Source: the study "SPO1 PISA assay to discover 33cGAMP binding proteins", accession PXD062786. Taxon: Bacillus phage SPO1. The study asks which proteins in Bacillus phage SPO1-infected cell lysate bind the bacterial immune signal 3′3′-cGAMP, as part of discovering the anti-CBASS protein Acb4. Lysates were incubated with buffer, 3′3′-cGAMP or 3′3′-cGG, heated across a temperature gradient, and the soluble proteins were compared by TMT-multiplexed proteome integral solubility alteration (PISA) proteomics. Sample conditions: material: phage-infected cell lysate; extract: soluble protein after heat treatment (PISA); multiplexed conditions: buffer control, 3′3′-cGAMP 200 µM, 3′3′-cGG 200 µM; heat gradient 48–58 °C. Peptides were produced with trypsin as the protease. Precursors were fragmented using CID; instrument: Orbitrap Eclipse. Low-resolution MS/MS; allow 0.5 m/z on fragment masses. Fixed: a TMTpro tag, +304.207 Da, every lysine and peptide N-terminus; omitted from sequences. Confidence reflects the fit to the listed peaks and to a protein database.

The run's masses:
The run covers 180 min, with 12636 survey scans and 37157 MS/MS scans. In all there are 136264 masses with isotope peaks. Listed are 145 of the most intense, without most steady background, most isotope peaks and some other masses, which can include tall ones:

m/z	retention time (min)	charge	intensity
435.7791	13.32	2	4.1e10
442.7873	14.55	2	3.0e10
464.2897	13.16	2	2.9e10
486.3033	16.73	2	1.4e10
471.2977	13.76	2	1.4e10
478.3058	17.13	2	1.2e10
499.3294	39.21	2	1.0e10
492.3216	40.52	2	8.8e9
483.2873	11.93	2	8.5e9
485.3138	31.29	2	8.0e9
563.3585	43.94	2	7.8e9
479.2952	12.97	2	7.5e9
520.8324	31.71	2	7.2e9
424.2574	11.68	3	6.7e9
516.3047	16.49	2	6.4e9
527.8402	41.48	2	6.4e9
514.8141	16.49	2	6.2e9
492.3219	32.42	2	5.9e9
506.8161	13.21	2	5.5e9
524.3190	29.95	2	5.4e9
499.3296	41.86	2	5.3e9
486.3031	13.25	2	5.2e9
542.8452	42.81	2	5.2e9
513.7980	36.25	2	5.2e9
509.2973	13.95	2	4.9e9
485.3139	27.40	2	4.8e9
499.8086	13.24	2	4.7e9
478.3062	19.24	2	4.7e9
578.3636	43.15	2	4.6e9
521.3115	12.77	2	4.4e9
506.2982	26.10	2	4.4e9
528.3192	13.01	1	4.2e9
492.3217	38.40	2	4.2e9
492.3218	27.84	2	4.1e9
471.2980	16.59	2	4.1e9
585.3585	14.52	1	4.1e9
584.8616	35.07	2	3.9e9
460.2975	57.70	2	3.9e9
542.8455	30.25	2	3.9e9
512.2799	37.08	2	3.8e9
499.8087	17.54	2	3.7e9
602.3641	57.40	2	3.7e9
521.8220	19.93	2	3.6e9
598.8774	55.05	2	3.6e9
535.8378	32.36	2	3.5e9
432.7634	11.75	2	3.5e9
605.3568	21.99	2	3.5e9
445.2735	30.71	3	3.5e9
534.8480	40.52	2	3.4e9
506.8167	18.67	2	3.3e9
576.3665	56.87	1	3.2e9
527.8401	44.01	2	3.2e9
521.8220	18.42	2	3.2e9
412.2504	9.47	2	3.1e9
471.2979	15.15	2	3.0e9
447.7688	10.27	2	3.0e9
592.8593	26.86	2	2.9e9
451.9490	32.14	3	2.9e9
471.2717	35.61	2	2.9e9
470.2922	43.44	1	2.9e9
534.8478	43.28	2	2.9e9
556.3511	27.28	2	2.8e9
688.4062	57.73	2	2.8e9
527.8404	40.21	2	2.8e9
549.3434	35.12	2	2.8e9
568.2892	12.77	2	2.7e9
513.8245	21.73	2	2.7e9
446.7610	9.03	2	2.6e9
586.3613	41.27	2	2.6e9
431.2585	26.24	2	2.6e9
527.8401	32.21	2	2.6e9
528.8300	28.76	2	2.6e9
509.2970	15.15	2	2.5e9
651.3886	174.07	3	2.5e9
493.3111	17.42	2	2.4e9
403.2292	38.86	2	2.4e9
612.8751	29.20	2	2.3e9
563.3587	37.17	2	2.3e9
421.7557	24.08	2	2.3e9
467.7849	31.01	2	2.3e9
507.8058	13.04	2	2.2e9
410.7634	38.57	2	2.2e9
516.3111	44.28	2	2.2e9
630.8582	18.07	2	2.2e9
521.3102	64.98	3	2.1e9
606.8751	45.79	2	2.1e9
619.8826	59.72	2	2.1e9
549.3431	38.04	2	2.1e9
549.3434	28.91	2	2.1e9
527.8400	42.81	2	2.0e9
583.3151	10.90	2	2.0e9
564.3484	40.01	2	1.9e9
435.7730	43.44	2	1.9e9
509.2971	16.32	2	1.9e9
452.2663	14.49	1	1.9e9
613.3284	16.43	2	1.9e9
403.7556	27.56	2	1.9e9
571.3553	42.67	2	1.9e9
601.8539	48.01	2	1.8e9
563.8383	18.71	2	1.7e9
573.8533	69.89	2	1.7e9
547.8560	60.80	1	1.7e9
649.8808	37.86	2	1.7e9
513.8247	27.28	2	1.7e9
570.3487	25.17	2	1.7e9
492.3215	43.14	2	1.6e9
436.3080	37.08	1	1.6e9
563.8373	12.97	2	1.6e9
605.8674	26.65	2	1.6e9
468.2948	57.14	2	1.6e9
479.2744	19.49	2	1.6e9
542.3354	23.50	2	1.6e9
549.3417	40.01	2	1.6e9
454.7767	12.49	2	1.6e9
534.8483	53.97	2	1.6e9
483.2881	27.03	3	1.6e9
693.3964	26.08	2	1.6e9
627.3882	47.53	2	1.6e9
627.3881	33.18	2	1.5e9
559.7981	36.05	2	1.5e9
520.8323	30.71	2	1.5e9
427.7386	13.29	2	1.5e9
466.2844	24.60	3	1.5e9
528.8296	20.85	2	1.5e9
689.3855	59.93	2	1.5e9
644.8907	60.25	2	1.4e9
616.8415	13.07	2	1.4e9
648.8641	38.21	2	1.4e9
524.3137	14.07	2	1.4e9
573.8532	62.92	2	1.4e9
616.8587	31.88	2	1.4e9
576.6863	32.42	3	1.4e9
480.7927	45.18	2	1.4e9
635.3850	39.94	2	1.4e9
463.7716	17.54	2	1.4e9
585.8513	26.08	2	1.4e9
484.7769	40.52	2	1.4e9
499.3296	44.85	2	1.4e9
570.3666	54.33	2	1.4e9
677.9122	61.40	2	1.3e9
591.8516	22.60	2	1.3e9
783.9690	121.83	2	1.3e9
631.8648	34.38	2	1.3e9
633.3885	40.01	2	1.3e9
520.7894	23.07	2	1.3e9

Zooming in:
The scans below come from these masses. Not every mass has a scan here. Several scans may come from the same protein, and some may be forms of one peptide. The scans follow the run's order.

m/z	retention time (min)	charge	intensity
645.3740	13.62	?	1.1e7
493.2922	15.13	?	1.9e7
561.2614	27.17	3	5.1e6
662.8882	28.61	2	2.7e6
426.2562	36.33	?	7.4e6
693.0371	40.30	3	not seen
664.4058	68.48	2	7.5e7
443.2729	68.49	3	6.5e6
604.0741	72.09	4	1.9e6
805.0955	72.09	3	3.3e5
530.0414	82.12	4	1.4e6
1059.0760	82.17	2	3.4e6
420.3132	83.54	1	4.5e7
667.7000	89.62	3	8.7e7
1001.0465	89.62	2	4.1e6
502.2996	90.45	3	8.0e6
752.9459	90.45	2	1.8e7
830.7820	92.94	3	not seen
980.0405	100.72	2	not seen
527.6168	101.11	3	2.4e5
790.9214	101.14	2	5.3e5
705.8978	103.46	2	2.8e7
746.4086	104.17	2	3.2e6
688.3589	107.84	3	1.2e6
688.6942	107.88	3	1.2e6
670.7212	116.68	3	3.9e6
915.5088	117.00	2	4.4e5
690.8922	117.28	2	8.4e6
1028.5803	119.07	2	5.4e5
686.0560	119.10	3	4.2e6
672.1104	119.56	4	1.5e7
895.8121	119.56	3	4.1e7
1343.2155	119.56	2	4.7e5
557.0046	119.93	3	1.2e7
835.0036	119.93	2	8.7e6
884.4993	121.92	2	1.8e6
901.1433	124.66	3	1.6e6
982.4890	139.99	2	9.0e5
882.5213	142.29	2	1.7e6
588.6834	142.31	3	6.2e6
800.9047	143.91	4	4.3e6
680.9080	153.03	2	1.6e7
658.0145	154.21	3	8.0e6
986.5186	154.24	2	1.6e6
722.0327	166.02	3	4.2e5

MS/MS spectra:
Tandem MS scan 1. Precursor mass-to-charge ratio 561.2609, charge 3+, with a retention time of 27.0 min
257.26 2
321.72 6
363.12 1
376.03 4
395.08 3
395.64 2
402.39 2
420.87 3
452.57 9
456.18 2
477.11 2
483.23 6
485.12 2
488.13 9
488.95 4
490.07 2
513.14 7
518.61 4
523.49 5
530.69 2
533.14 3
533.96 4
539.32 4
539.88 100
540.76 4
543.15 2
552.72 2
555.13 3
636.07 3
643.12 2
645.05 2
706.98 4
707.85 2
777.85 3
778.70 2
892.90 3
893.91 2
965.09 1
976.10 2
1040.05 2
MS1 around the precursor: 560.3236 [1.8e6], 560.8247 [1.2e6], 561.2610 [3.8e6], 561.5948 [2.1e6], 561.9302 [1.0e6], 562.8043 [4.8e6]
Leading candidate: AHEM(ox)DAAM(ox)WGAR (99%)
Annotated peaks: 636.07 (y5) | 706.98 (y6) | 376.03 (b1) | 513.14 (b2) | 321.72 (b3(2+)) | 395.08 (b4(2+)) | 452.57 (b5(2+)) | 488.13 (b6(2+)) | 523.49 (b7(2+)) | 555.13 (precursor-H2O(3+)) | 707.85 (y6+i)

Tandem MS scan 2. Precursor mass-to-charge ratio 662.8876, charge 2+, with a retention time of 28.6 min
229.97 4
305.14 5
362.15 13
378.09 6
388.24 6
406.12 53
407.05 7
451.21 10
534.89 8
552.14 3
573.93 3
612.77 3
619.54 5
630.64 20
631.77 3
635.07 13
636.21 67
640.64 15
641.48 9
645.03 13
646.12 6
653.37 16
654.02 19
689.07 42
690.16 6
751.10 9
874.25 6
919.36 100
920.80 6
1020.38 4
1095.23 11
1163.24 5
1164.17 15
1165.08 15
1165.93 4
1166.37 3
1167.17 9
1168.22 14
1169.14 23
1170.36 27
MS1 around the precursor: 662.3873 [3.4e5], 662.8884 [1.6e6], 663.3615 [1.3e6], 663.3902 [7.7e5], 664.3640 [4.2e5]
Leading candidate: TPADANK (90%)
Annotated peaks: 451.21 (y1) | 636.21 (y3) | 751.10 (y4) | 919.36 (y6) | 406.12 (b1) | 689.07 (b4) | 874.25 (b6) | 378.09 (a1) | 654.02 (precursor-H2O(2+)) | 407.05 (b1+i) | 690.16 (b4+i)

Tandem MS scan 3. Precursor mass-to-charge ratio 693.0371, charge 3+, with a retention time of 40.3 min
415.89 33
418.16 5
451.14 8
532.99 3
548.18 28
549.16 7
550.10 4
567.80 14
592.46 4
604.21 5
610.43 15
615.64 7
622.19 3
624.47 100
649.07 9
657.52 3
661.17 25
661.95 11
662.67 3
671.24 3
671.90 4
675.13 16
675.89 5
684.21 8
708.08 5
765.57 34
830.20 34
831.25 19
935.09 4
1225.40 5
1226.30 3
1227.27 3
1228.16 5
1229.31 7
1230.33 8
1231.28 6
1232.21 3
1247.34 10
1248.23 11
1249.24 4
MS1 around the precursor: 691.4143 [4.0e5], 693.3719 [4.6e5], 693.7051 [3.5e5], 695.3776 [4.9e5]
Leading candidate: HAM(ox)GTSDNIPANPK (90%)
Annotated peaks: 451.14 (y1) | 548.18 (y2) | 830.20 (y5) | 415.89 (y5(2+)) | 567.80 (b8(2+)) | 1247.34 (b9) | 624.47 (b9(2+)) | 708.08 (b11(2+)) | 765.57 (b12(2+)) | 1229.31 (b9-H2O) | 1230.33 (b9-NH3) | 549.16 (y2+i) | 831.25 (y5+i) | 1231.28 (b9-NH3+i)

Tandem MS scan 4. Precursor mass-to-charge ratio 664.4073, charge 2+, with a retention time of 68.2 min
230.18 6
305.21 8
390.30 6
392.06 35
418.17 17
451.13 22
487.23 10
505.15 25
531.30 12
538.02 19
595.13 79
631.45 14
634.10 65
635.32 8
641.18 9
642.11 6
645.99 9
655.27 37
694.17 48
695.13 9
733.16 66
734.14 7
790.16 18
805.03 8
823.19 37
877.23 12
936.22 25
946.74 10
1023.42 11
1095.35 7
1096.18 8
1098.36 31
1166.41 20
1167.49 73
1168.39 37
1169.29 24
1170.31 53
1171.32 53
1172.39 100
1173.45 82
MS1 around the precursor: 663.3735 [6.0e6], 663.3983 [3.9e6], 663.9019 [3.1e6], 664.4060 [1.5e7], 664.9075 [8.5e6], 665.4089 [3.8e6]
Leading candidate: SIEVGSK (99%)
Annotated peaks: 451.13 (y1) | 538.02 (y2) | 595.13 (y3) | 694.17 (y4) | 823.19 (y5) | 936.22 (y6) | 392.06 (b1) | 505.15 (b2) | 634.10 (b3) | 733.16 (b4) | 790.16 (b5) | 877.23 (b6) | 655.27 (precursor-H2O(2+)) | 695.13 (y4+i) | 734.14 (b4+i)

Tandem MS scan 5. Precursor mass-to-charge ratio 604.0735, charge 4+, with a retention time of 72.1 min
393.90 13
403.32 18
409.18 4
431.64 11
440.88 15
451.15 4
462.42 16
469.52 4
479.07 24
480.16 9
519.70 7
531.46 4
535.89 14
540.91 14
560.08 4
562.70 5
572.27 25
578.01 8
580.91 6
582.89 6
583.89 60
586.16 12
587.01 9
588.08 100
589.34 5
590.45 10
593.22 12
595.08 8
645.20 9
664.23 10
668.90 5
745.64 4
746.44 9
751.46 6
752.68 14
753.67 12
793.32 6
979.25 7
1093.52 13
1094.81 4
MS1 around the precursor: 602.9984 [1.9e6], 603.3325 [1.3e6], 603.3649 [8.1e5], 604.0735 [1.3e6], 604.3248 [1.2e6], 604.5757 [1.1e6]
Leading candidate: KGEM(ox)HLNGEEALAYAR (99%)
Annotated peaks: 409.18 (y3) | 480.16 (y4) | 593.22 (y5) | 664.23 (y6) | 793.32 (y7) | 979.25 (y9) | 1093.52 (y10) | 745.64 (y13(2+)) | 462.42 (b3(2+)) | 535.89 (b4(2+)) | 746.44 (b8(2+)) | 583.89 (b10(3+)) | 540.91 (b9(3+) or y14(3+))

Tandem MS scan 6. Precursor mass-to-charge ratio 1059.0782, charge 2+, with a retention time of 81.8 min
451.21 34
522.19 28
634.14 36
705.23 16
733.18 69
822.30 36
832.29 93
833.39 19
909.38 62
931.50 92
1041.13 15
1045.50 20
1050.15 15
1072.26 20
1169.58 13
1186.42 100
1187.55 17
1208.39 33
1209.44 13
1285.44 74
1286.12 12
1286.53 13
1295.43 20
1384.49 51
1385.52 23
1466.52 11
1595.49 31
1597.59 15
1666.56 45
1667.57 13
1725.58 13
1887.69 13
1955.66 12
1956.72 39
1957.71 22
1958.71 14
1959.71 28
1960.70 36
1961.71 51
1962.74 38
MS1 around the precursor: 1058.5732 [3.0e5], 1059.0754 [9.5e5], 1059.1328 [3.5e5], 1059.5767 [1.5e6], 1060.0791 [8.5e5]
Leading candidate: SGANVVVNYSGNEAK (99%)
Annotated peaks: 451.21 (y1) | 522.19 (y2) | 822.30 (y5) | 909.38 (y6) | 1072.26 (y7) | 1186.42 (y8) | 1285.44 (y9) | 1384.49 (y10) | 1597.59 (y12) | 1725.58 (y14) | 634.14 (b4) | 733.18 (b5) | 832.29 (b6) | 931.50 (b7) | 1045.50 (b8) | 1208.39 (b9) | 1295.43 (b10) | 1466.52 (b12) | 1595.49 (b13) | 1666.56 (b14) | 705.23 (a5) | 1050.15 (precursor-H2O(2+)) | 833.39 (b6+i) | 1187.55 (y8+i) | 1209.44 (b9+i) | 1385.52 (y10+i) | 1667.57 (b14+i)

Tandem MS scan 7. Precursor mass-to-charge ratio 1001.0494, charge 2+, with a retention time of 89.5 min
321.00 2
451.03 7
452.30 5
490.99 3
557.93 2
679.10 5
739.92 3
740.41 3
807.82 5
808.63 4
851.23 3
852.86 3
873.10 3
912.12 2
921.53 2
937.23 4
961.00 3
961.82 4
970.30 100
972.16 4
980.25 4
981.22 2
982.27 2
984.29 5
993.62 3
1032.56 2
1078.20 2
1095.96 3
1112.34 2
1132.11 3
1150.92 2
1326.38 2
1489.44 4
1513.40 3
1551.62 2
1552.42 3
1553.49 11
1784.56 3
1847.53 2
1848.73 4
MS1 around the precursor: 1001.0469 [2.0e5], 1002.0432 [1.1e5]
Leading candidate: ADGQGGVAAYQIDK (85%); something unlisted (15%)
Annotated peaks: 451.03 (y1) | 679.10 (y3) | 970.30 (y5) | 1112.34 (y7) | 490.99 (b2)

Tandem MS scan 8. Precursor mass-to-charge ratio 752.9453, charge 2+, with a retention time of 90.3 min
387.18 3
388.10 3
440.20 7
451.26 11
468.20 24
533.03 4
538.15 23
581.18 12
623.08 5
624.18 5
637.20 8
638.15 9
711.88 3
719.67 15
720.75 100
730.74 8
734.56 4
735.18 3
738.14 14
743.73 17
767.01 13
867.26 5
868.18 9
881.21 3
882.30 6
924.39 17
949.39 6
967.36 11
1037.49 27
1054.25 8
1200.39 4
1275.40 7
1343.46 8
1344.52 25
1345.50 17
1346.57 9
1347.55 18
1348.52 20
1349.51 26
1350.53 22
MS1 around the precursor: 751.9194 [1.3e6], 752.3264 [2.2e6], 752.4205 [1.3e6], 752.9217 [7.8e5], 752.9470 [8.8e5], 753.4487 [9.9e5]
Leading candidate: YLGETVSK (99%)
Annotated peaks: 451.26 (y1) | 538.15 (y2) | 637.20 (y3) | 738.14 (y4) | 867.26 (y5) | 924.39 (y6) | 1037.49 (y7) | 468.20 (b1) | 581.18 (b2) | 638.15 (b3) | 767.01 (b4) | 868.18 (b5) | 967.36 (b6) | 1054.25 (b7) | 949.39 (b6-H2O) | 440.20 (a1) | 743.73 (precursor-H2O(2+))

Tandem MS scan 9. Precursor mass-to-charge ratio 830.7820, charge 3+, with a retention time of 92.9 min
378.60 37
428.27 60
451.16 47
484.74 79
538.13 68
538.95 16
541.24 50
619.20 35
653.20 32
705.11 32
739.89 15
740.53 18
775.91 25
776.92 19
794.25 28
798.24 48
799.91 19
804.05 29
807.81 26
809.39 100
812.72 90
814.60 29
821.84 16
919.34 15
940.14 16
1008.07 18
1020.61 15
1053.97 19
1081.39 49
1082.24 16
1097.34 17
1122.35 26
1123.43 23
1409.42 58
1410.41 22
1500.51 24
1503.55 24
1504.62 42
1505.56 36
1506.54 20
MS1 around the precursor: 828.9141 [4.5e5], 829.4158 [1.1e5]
Leading candidate: SVQHVLLPENEEASSDK (99%)
Annotated peaks: 451.16 (y1) | 653.20 (y3) | 1409.42 (y10) | 705.11 (y10(2+)) | 619.20 (b3) | 378.60 (b4(2+)) | 428.27 (b5(2+)) | 484.74 (b6(2+)) | 1081.39 (b7) | 541.24 (b7(2+)) | 775.91 (b11(2+)) | 919.34 (b14(2+)) | 1020.61 (b16(2+)) | 794.25 (y5-NH3) | 809.39 (y12-H2O(2+)) | 1082.24 (b7+i) | 1410.41 (y10+i)

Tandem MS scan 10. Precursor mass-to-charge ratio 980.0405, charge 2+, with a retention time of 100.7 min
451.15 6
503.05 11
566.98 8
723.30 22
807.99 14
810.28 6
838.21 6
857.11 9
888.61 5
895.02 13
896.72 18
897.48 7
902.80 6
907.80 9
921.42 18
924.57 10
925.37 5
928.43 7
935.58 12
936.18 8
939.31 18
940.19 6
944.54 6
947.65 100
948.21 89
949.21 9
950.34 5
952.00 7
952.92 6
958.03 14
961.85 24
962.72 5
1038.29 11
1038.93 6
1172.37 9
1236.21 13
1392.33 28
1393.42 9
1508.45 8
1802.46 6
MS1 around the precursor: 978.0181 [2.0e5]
Leading candidate: M(ox)DGAIILSDSGQK (99%)
Annotated peaks: 451.15 (y1) | 723.30 (y4) | 838.21 (y5) | 1038.29 (y7) | 1392.33 (y11) | 566.98 (b2) | 807.99 (b5) | 921.42 (b6) | 1236.21 (b9) | 1508.45 (b12) | 1393.42 (y11+i)

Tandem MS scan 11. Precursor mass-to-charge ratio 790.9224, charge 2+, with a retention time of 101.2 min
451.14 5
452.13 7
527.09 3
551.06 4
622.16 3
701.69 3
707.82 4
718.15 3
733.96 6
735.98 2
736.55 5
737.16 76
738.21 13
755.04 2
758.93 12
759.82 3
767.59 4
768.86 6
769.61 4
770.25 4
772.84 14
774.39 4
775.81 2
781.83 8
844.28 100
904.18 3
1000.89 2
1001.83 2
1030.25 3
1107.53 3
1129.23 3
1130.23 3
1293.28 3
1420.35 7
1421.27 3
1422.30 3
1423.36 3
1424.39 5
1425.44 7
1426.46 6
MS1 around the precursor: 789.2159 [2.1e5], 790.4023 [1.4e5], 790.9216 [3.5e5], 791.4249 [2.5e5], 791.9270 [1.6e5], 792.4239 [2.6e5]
Leading candidate: FVADPYGPPGTR (85%); something unlisted (15%)
Annotated peaks: 527.09 (y5) | 844.28 (y8) | 1030.25 (y10) | 1129.23 (y11) | 452.13 (b1) | 551.06 (b2) | 622.16 (b3) | 737.16 (b4) | 781.83 (precursor-H2O(2+)) | 738.21 (b4+i) | 1130.23 (y11+i)

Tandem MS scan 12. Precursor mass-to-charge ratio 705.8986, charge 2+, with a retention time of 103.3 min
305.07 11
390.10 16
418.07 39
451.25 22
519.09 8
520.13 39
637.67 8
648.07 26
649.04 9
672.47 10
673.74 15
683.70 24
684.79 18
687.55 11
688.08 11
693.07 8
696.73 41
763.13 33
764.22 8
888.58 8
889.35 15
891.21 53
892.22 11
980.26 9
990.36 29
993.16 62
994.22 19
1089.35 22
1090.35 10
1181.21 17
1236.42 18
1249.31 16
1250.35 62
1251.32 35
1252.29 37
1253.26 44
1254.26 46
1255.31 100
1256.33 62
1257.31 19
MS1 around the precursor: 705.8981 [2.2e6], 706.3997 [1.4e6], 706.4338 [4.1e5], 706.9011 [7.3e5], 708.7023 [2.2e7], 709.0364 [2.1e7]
Leading candidate: ITENEVVFR (99%)
Annotated peaks: 520.13 (y4) | 763.13 (y6) | 892.22 (y7) | 993.16 (y8) | 418.07 (b1) | 519.09 (b2) | 648.07 (b3) | 891.21 (b5) | 990.36 (b6) | 1089.35 (b7) | 1236.42 (b8) | 390.10 (a1) | 696.73 (precursor-H2O(2+)) | 764.22 (y6+i) | 994.22 (y8+i) | 1090.35 (b7+i)

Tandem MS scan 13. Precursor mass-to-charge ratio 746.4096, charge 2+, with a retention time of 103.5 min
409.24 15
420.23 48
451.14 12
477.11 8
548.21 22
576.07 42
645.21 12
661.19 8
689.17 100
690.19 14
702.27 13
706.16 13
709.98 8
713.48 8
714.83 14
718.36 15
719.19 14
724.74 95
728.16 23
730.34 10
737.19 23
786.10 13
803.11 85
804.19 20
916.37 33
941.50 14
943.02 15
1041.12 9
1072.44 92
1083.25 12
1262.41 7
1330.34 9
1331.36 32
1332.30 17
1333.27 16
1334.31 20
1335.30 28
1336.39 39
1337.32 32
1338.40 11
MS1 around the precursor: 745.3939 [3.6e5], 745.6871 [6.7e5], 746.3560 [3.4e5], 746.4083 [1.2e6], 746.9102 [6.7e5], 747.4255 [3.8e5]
Leading candidate: DGVLPPAEFSR (99%)
Annotated peaks: 409.24 (y3) | 706.16 (y6) | 803.11 (y7) | 916.37 (y8) | 1072.44 (y10) | 420.23 (b1) | 477.11 (b2) | 576.07 (b3) | 689.17 (b4) | 1083.25 (b8) | 548.21 (a3) | 661.19 (a4) | 737.19 (precursor-H2O(2+)) | 690.19 (b4+i) | 804.19 (y7+i)

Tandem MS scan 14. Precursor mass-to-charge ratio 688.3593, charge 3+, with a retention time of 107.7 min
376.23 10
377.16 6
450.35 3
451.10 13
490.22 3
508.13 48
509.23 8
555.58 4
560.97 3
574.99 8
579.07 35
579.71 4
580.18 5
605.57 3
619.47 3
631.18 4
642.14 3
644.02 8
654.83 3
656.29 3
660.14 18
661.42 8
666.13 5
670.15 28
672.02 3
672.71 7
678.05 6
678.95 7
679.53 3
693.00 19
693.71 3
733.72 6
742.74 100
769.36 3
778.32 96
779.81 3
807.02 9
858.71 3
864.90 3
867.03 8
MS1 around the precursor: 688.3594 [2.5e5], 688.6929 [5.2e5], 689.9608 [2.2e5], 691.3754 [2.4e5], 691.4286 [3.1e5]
Leading candidate: GDNEFGEGQFVAGK (90%)
Annotated peaks: 451.10 (y1) | 508.13 (y2) | 579.07 (y3) | 867.03 (b5) | 693.00 (b10(2+)) | 742.74 (b11(2+)) | 778.32 (b12(2+)) | 807.02 (b13(2+)) | 660.14 (y4-H2O) | 509.23 (y2+i)

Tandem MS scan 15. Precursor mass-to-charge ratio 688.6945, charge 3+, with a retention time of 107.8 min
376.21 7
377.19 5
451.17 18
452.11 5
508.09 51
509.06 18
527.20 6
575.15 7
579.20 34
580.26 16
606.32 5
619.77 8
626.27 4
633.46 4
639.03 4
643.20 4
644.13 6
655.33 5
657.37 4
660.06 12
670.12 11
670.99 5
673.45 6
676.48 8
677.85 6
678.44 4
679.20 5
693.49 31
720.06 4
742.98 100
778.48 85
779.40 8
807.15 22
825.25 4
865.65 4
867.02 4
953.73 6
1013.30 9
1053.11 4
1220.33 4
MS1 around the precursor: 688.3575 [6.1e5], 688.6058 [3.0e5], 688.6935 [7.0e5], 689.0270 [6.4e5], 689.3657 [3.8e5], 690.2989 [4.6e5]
Leading candidate: GDNEFGEGQFVAGK with an M+1 precursor (99%)
Annotated peaks: 451.17 (y1) | 508.09 (y2) | 579.20 (y3) | 678.44 (y4) | 825.25 (y5) | 720.06 (b4) | 527.20 (b7(2+)) | 619.77 (b9(2+)) | 693.49 (b10(2+)) | 742.98 (b11(2+)) | 778.48 (b12(2+)) | 807.15 (b13(2+)) | 1220.33 (b9-H2O) | 452.11 (y1+i) | 509.06 (y2+i) | 580.26 (y3+i)

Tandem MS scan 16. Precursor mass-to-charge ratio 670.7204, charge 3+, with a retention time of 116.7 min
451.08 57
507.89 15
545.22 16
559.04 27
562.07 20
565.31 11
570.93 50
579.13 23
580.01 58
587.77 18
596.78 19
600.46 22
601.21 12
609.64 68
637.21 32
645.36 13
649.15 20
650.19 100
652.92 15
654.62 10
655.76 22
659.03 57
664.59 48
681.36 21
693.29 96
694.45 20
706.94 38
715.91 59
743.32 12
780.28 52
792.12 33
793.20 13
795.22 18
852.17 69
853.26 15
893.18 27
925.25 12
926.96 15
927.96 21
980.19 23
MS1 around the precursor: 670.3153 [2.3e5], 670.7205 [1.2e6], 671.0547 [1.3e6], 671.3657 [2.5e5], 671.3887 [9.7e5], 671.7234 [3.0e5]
Leading candidate: VGYLDQHTVLEK (99%)
Annotated peaks: 451.08 (y1) | 580.01 (y2) | 693.29 (y3) | 792.12 (y4) | 893.18 (y5) | 637.21 (y8(2+)) | 852.17 (b5) | 980.19 (b6) | 559.04 (b7(2+)) | 609.64 (b8(2+)) | 659.03 (b9(2+)) | 715.91 (b10(2+)) | 780.28 (b11(2+)) | 562.07 (y2-H2O) | 664.59 (precursor-H2O(3+)) | 694.45 (y3+i) | 793.20 (y4+i) | 853.26 (b5+i)

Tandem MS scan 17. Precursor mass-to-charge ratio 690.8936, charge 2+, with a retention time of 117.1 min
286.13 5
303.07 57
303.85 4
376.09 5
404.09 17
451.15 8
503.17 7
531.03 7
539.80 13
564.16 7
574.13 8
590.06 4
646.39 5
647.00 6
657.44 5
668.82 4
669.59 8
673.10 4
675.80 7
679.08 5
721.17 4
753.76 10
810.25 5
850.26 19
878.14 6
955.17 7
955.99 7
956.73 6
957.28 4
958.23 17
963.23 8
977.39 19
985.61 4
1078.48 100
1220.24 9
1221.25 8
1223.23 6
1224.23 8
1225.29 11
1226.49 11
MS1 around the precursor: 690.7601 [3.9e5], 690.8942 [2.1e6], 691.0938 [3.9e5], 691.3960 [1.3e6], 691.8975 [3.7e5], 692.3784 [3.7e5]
Leading candidate: VVAFEIDQR (99%)
Annotated peaks: 303.07 (y2) | 531.03 (y4) | 878.14 (y7) | 977.39 (y8) | 404.09 (b1) | 503.17 (b2) | 574.13 (b3) | 721.17 (b4) | 850.26 (b5) | 963.23 (b6) | 1078.48 (b7) | 376.09 (a1)

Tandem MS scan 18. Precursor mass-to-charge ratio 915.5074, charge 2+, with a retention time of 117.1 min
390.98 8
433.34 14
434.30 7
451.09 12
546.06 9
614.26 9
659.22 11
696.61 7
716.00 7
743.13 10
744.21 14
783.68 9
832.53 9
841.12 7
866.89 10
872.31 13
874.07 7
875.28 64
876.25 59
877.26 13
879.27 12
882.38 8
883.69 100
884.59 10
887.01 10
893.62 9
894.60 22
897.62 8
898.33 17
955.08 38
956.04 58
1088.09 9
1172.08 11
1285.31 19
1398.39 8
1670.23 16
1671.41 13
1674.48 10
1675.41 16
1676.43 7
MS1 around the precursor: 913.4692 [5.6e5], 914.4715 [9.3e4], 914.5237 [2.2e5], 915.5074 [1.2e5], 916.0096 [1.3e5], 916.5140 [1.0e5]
Leading candidate: QLLTDPDEYK (99%)
Annotated peaks: 451.09 (y1) | 614.26 (y2) | 955.08 (y5) | 546.06 (b2) | 659.22 (b3) | 875.28 (b5) | 841.12 (y4-NH3) | 433.34 (b1 or y1-H2O) | 743.13 (y3 or b4-NH3)

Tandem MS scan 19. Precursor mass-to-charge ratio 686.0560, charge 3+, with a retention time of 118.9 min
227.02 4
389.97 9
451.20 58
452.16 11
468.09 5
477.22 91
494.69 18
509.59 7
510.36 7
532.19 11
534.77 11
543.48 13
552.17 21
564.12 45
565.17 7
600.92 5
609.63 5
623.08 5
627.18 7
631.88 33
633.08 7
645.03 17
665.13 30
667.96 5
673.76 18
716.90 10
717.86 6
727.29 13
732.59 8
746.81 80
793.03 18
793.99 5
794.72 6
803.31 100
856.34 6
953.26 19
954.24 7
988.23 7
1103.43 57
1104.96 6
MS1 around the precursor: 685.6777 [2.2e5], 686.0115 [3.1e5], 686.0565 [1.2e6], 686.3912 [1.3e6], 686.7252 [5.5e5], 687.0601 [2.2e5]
Leading candidate: AVGTGLNADPEYIK (99%)
Annotated peaks: 451.20 (y1) | 564.12 (y2) | 727.29 (y3) | 856.34 (y4) | 953.26 (y5) | 477.22 (y5(2+)) | 534.77 (y6(2+)) | 627.18 (y8(2+)) | 532.19 (b3) | 494.69 (b8(2+)) | 1103.43 (b9) | 552.17 (b9(2+)) | 600.92 (b10(2+)) | 665.13 (b11(2+)) | 746.81 (b12(2+)) | 803.31 (b6 or b13(2+)) | 452.16 (y1+i) | 565.17 (y2+i) | 954.24 (y5+i)

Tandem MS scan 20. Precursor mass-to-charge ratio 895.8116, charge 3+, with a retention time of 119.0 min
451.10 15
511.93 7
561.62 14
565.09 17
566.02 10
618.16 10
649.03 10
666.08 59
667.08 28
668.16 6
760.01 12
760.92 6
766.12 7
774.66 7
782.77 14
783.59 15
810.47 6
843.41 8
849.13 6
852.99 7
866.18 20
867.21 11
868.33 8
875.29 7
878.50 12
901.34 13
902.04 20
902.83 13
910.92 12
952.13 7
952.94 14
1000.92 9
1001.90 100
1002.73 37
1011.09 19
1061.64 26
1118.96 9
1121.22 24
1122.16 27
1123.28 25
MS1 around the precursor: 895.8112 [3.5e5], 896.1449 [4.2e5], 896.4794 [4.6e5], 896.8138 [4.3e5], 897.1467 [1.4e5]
Leading candidate: VLDEM(ox)NVPDNATTVTVTNK (90%)
Annotated peaks: 451.10 (y1) | 565.09 (y2) | 666.08 (y3) | 866.18 (y5) | 782.77 (y12(2+)) | 1121.22 (b7) | 760.01 (b11(2+)) | 810.47 (b12(2+)) | 649.03 (y3-NH3) | 849.13 (y5-NH3) | 901.34 (b14-H2O(2+)) | 1001.90 (b16-H2O(2+) or b16-NH3(2+)) | 867.21 (y5+i)

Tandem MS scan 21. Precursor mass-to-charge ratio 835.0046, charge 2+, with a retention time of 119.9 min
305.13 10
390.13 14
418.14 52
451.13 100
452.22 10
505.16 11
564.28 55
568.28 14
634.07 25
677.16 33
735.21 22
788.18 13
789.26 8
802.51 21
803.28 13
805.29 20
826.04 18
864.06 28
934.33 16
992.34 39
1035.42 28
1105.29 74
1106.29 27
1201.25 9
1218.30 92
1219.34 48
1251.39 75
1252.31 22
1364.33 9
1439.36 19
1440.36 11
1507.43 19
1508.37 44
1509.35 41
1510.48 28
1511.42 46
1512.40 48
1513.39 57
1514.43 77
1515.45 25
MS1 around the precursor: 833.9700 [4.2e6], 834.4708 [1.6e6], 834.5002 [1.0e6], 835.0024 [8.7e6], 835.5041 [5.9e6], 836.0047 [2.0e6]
Leading candidate: ISETEQLIK (99%)
Annotated peaks: 451.13 (y1) | 564.28 (y2) | 677.16 (y3) | 805.29 (y4) | 934.33 (y5) | 1035.42 (y6) | 1251.39 (y8) | 418.14 (b1) | 505.16 (b2) | 634.07 (b3) | 735.21 (b4) | 864.06 (b5) | 992.34 (b6) | 1105.29 (b7) | 1218.30 (b8) | 788.18 (y4-NH3) | 390.13 (a1) | 826.04 (precursor-H2O(2+)) | 452.22 (y1+i) | 789.26 (y4-NH3+i) | 1106.29 (b7+i) | 1219.34 (b8+i) | 1252.31 (y8+i)

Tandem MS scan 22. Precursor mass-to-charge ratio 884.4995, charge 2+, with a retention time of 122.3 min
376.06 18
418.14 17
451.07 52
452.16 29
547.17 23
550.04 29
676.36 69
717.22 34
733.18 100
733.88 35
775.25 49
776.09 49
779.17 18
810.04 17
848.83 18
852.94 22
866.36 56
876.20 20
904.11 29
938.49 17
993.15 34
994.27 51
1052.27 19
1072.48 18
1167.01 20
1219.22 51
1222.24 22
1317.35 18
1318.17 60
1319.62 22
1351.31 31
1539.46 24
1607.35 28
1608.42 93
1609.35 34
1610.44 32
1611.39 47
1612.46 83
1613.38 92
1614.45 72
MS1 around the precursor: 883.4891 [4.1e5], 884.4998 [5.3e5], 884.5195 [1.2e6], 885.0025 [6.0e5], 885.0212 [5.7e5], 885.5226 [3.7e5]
Leading candidate: ALIDIENEDK (90%)
Annotated peaks: 451.07 (y1) | 938.49 (y5) | 376.06 (b1) | 717.22 (b4) | 1317.35 (b9) | 876.20 (precursor-NH3(2+))

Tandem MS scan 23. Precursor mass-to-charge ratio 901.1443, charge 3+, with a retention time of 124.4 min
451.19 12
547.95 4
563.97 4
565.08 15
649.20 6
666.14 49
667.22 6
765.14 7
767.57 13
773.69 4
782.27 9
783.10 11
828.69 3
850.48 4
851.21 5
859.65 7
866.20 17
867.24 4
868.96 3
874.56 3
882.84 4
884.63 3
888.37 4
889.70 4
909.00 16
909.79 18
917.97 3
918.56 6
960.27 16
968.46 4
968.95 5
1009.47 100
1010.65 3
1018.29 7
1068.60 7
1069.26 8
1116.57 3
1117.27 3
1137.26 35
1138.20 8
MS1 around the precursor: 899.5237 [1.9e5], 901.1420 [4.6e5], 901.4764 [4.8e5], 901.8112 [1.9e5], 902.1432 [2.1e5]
Leading candidate: VLDEM(diox)NVPDNATTVTVTNK (35%); something unlisted (65%)
Annotated peaks: 451.19 (y1) | 565.08 (y2) | 666.14 (y3) | 765.14 (y4) | 866.20 (y5) | 783.10 (y12(2+)) | 1137.26 (b7) | 767.57 (b11(2+)) | 968.95 (b15(2+)) | 1018.29 (b16(2+)) | 649.20 (y3-NH3) | 1009.47 (b16-H2O(2+)) | 909.79 (b14-H2O(2+) or b14-NH3(2+)) | 960.27 (b15-H2O(2+) or b15-NH3(2+)) | 667.22 (y3+i) | 867.24 (y5+i) | 1138.20 (b7+i)

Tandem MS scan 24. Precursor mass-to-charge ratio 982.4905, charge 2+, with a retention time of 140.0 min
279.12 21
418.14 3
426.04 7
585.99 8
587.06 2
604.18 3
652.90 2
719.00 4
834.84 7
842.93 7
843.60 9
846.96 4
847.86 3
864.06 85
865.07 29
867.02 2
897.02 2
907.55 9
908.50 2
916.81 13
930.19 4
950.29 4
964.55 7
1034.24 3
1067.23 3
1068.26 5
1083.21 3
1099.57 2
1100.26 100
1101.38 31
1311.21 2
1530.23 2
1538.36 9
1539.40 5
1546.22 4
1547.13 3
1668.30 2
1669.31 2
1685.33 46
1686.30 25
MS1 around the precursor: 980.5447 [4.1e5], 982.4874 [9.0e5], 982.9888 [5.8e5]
Leading candidate: IGEDPNGIPNNLM(ox)PY (99%)
Annotated peaks: 279.12 (y2) | 426.04 (y3) | 652.90 (y5) | 864.06 (y7) | 1034.24 (y9) | 1546.22 (y14) | 418.14 (b1) | 604.18 (b3) | 719.00 (b4) | 930.19 (b6) | 1100.26 (b8) | 1311.21 (b10) | 1538.36 (b12) | 846.96 (y7-NH3) | 585.99 (b3-H2O) | 1083.21 (b8-NH3) | 587.06 (b3-H2O+i) | 865.07 (y7+i) | 1101.38 (b8+i) | 1539.40 (b12+i) | 1547.13 (y14+i)

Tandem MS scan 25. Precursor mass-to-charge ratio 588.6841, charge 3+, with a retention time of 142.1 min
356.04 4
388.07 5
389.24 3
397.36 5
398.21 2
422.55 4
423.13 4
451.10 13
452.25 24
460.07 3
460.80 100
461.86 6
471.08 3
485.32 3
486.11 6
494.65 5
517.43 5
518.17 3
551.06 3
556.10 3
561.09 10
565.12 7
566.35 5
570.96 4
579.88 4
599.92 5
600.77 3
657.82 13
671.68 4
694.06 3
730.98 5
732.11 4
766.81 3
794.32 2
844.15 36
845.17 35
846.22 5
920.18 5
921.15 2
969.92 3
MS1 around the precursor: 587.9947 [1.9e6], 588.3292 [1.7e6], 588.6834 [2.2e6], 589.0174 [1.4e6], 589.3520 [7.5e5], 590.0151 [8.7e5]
Leading candidate: LVDVLPEENK (99%)
Annotated peaks: 451.10 (y1) | 565.12 (y2) | 694.06 (y3) | 920.18 (y5) | 460.80 (y5(2+)) | 844.15 (b5) | 422.55 (b5(2+)) | 471.08 (b6(2+)) | 657.82 (b9(2+)) | 452.25 (y5-NH3(2+) or y5-H2O(2+)) | 921.15 (y5+i)

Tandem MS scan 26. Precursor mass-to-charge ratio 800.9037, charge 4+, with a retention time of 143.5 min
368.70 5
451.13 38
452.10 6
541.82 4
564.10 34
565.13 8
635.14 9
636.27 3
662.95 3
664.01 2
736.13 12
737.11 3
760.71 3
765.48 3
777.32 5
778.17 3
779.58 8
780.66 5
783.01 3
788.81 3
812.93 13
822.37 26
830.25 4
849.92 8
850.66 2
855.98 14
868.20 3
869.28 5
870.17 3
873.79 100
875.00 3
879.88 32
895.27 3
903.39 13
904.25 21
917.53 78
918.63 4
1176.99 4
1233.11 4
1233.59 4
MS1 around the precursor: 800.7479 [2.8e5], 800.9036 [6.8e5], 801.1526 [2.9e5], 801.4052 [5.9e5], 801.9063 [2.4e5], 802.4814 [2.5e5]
Leading candidate: EHSPDLVTMDITM(diox)PEM(ox)DGITALK (35%); something unlisted (65%)
Annotated peaks: 451.13 (y1) | 564.10 (y2) | 635.14 (y3) | 736.13 (y4) | 368.70 (y4(2+)) | 779.58 (y11(2+)) | 822.37 (b12(2+)) | 904.25 (b13(2+)) | 1233.11 (b19(2+)) | 452.10 (y1+i) | 565.13 (y2+i) | 636.27 (y3+i)

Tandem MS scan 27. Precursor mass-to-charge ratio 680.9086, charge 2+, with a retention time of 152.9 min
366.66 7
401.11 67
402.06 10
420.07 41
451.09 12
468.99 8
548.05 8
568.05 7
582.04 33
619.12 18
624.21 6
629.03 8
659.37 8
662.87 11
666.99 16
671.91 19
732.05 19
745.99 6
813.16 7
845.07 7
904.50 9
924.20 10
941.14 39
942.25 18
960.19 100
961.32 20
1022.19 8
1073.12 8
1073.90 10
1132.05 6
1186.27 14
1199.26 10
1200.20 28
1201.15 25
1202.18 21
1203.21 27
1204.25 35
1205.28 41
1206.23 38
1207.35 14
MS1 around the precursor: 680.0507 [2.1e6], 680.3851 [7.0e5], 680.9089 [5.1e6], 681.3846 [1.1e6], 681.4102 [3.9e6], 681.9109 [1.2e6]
Leading candidate: DQAILDIIR (99%)
Annotated peaks: 401.11 (y3) | 629.03 (y5) | 813.16 (y7) | 941.14 (y8) | 420.07 (b1) | 548.05 (b2) | 619.12 (b3) | 732.05 (b4) | 845.07 (b5) | 960.19 (b6) | 1073.12 (b7) | 1186.27 (b8) | 671.91 (precursor-H2O(2+)) | 402.06 (y3+i) | 961.32 (b6+i)

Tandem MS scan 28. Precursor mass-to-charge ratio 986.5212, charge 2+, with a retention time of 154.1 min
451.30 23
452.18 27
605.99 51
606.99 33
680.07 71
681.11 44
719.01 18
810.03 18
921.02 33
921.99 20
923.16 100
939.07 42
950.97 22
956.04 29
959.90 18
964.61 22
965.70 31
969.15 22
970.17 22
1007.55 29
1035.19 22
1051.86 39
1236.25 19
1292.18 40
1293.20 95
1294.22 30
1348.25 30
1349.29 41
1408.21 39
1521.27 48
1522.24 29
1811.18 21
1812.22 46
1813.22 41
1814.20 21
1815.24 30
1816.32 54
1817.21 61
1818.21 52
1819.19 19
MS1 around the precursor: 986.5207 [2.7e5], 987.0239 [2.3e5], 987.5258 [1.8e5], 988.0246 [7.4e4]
Leading candidate: FIDEEITTLPNGYR (90%)
Annotated peaks: 605.99 (y5) | 719.01 (y6) | 921.02 (y8) | 1292.18 (y11) | 680.07 (b3) | 452.18 (b1 or y8-H2O(2+)) | 921.99 (y8+i)

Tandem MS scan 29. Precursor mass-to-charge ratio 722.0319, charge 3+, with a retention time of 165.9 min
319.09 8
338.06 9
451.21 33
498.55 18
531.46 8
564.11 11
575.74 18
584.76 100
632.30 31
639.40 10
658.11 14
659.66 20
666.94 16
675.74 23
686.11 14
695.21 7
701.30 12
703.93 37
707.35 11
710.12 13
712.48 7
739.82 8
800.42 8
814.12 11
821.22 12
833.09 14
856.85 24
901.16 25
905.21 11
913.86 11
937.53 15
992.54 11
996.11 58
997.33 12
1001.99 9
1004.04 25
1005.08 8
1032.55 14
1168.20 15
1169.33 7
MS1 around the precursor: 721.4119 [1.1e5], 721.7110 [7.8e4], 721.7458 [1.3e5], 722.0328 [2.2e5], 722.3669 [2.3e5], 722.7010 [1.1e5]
Leading candidate: ALNDDYPGLSFDTIYR (90%)
Annotated peaks: 338.06 (y2) | 666.94 (y5) | 814.12 (y6) | 901.16 (y7) | 1168.20 (y10) | 584.76 (y10(2+)) | 833.09 (b5) | 996.11 (b6) | 632.30 (b9(2+)) | 675.74 (b10(2+)) | 913.86 (b14(2+)) | 451.21 (y7(2+) or y3) | 498.55 (y8-H2O(2+) or b6(2+)) | 575.74 (b8(2+) or y10-H2O(2+)) | 1169.33 (y10+i)

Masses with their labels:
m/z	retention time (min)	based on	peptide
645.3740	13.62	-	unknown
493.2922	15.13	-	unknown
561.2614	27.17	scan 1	AHEM(ox)DAAM(ox)WGAR
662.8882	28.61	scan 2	TPADANK
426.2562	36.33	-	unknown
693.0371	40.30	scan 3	HAM(ox)GTSDNIPANPK
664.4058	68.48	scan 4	SIEVGSK
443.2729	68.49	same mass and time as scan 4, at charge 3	SIEVGSK
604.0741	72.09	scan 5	KGEM(ox)HLNGEEALAYAR
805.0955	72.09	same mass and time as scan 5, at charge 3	KGEM(ox)HLNGEEALAYAR
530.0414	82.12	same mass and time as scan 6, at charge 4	SGANVVVNYSGNEAK
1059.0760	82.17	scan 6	SGANVVVNYSGNEAK
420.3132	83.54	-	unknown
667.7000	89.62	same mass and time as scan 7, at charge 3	ADGQGGVAAYQIDK
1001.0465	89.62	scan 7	ADGQGGVAAYQIDK
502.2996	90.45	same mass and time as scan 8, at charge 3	YLGETVSK
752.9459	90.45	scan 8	YLGETVSK
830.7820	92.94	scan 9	SVQHVLLPENEEASSDK
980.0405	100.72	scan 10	M(ox)DGAIILSDSGQK
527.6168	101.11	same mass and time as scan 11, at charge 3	FVADPYGPPGTR
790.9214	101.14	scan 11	FVADPYGPPGTR
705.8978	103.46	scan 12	ITENEVVFR
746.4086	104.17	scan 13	DGVLPPAEFSR
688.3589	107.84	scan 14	GDNEFGEGQFVAGK
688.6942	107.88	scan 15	GDNEFGEGQFVAGK with an M+1 precursor
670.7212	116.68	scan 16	VGYLDQHTVLEK
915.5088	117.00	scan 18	QLLTDPDEYK
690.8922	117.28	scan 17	VVAFEIDQR
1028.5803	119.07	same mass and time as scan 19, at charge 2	AVGTGLNADPEYIK
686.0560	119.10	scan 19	AVGTGLNADPEYIK
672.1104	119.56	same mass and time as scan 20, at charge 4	VLDEM(ox)NVPDNATTVTVTNK
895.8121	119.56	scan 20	VLDEM(ox)NVPDNATTVTVTNK
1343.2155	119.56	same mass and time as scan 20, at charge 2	VLDEM(ox)NVPDNATTVTVTNK
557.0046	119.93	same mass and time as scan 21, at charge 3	ISETEQLIK
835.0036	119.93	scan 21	ISETEQLIK
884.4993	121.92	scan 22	ALIDIENEDK
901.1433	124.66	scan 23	VLDEM(diox)NVPDNATTVTVTNK (only a guess)
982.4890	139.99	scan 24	IGEDPNGIPNNLM(ox)PY
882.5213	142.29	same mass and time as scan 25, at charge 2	LVDVLPEENK
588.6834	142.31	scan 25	LVDVLPEENK
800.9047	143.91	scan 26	EHSPDLVTMDITM(diox)PEM(ox)DGITALK (only a guess)
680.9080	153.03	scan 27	DQAILDIIR
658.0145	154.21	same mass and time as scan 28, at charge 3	FIDEEITTLPNGYR
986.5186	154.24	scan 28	FIDEEITTLPNGYR
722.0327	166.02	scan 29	ALNDDYPGLSFDTIYR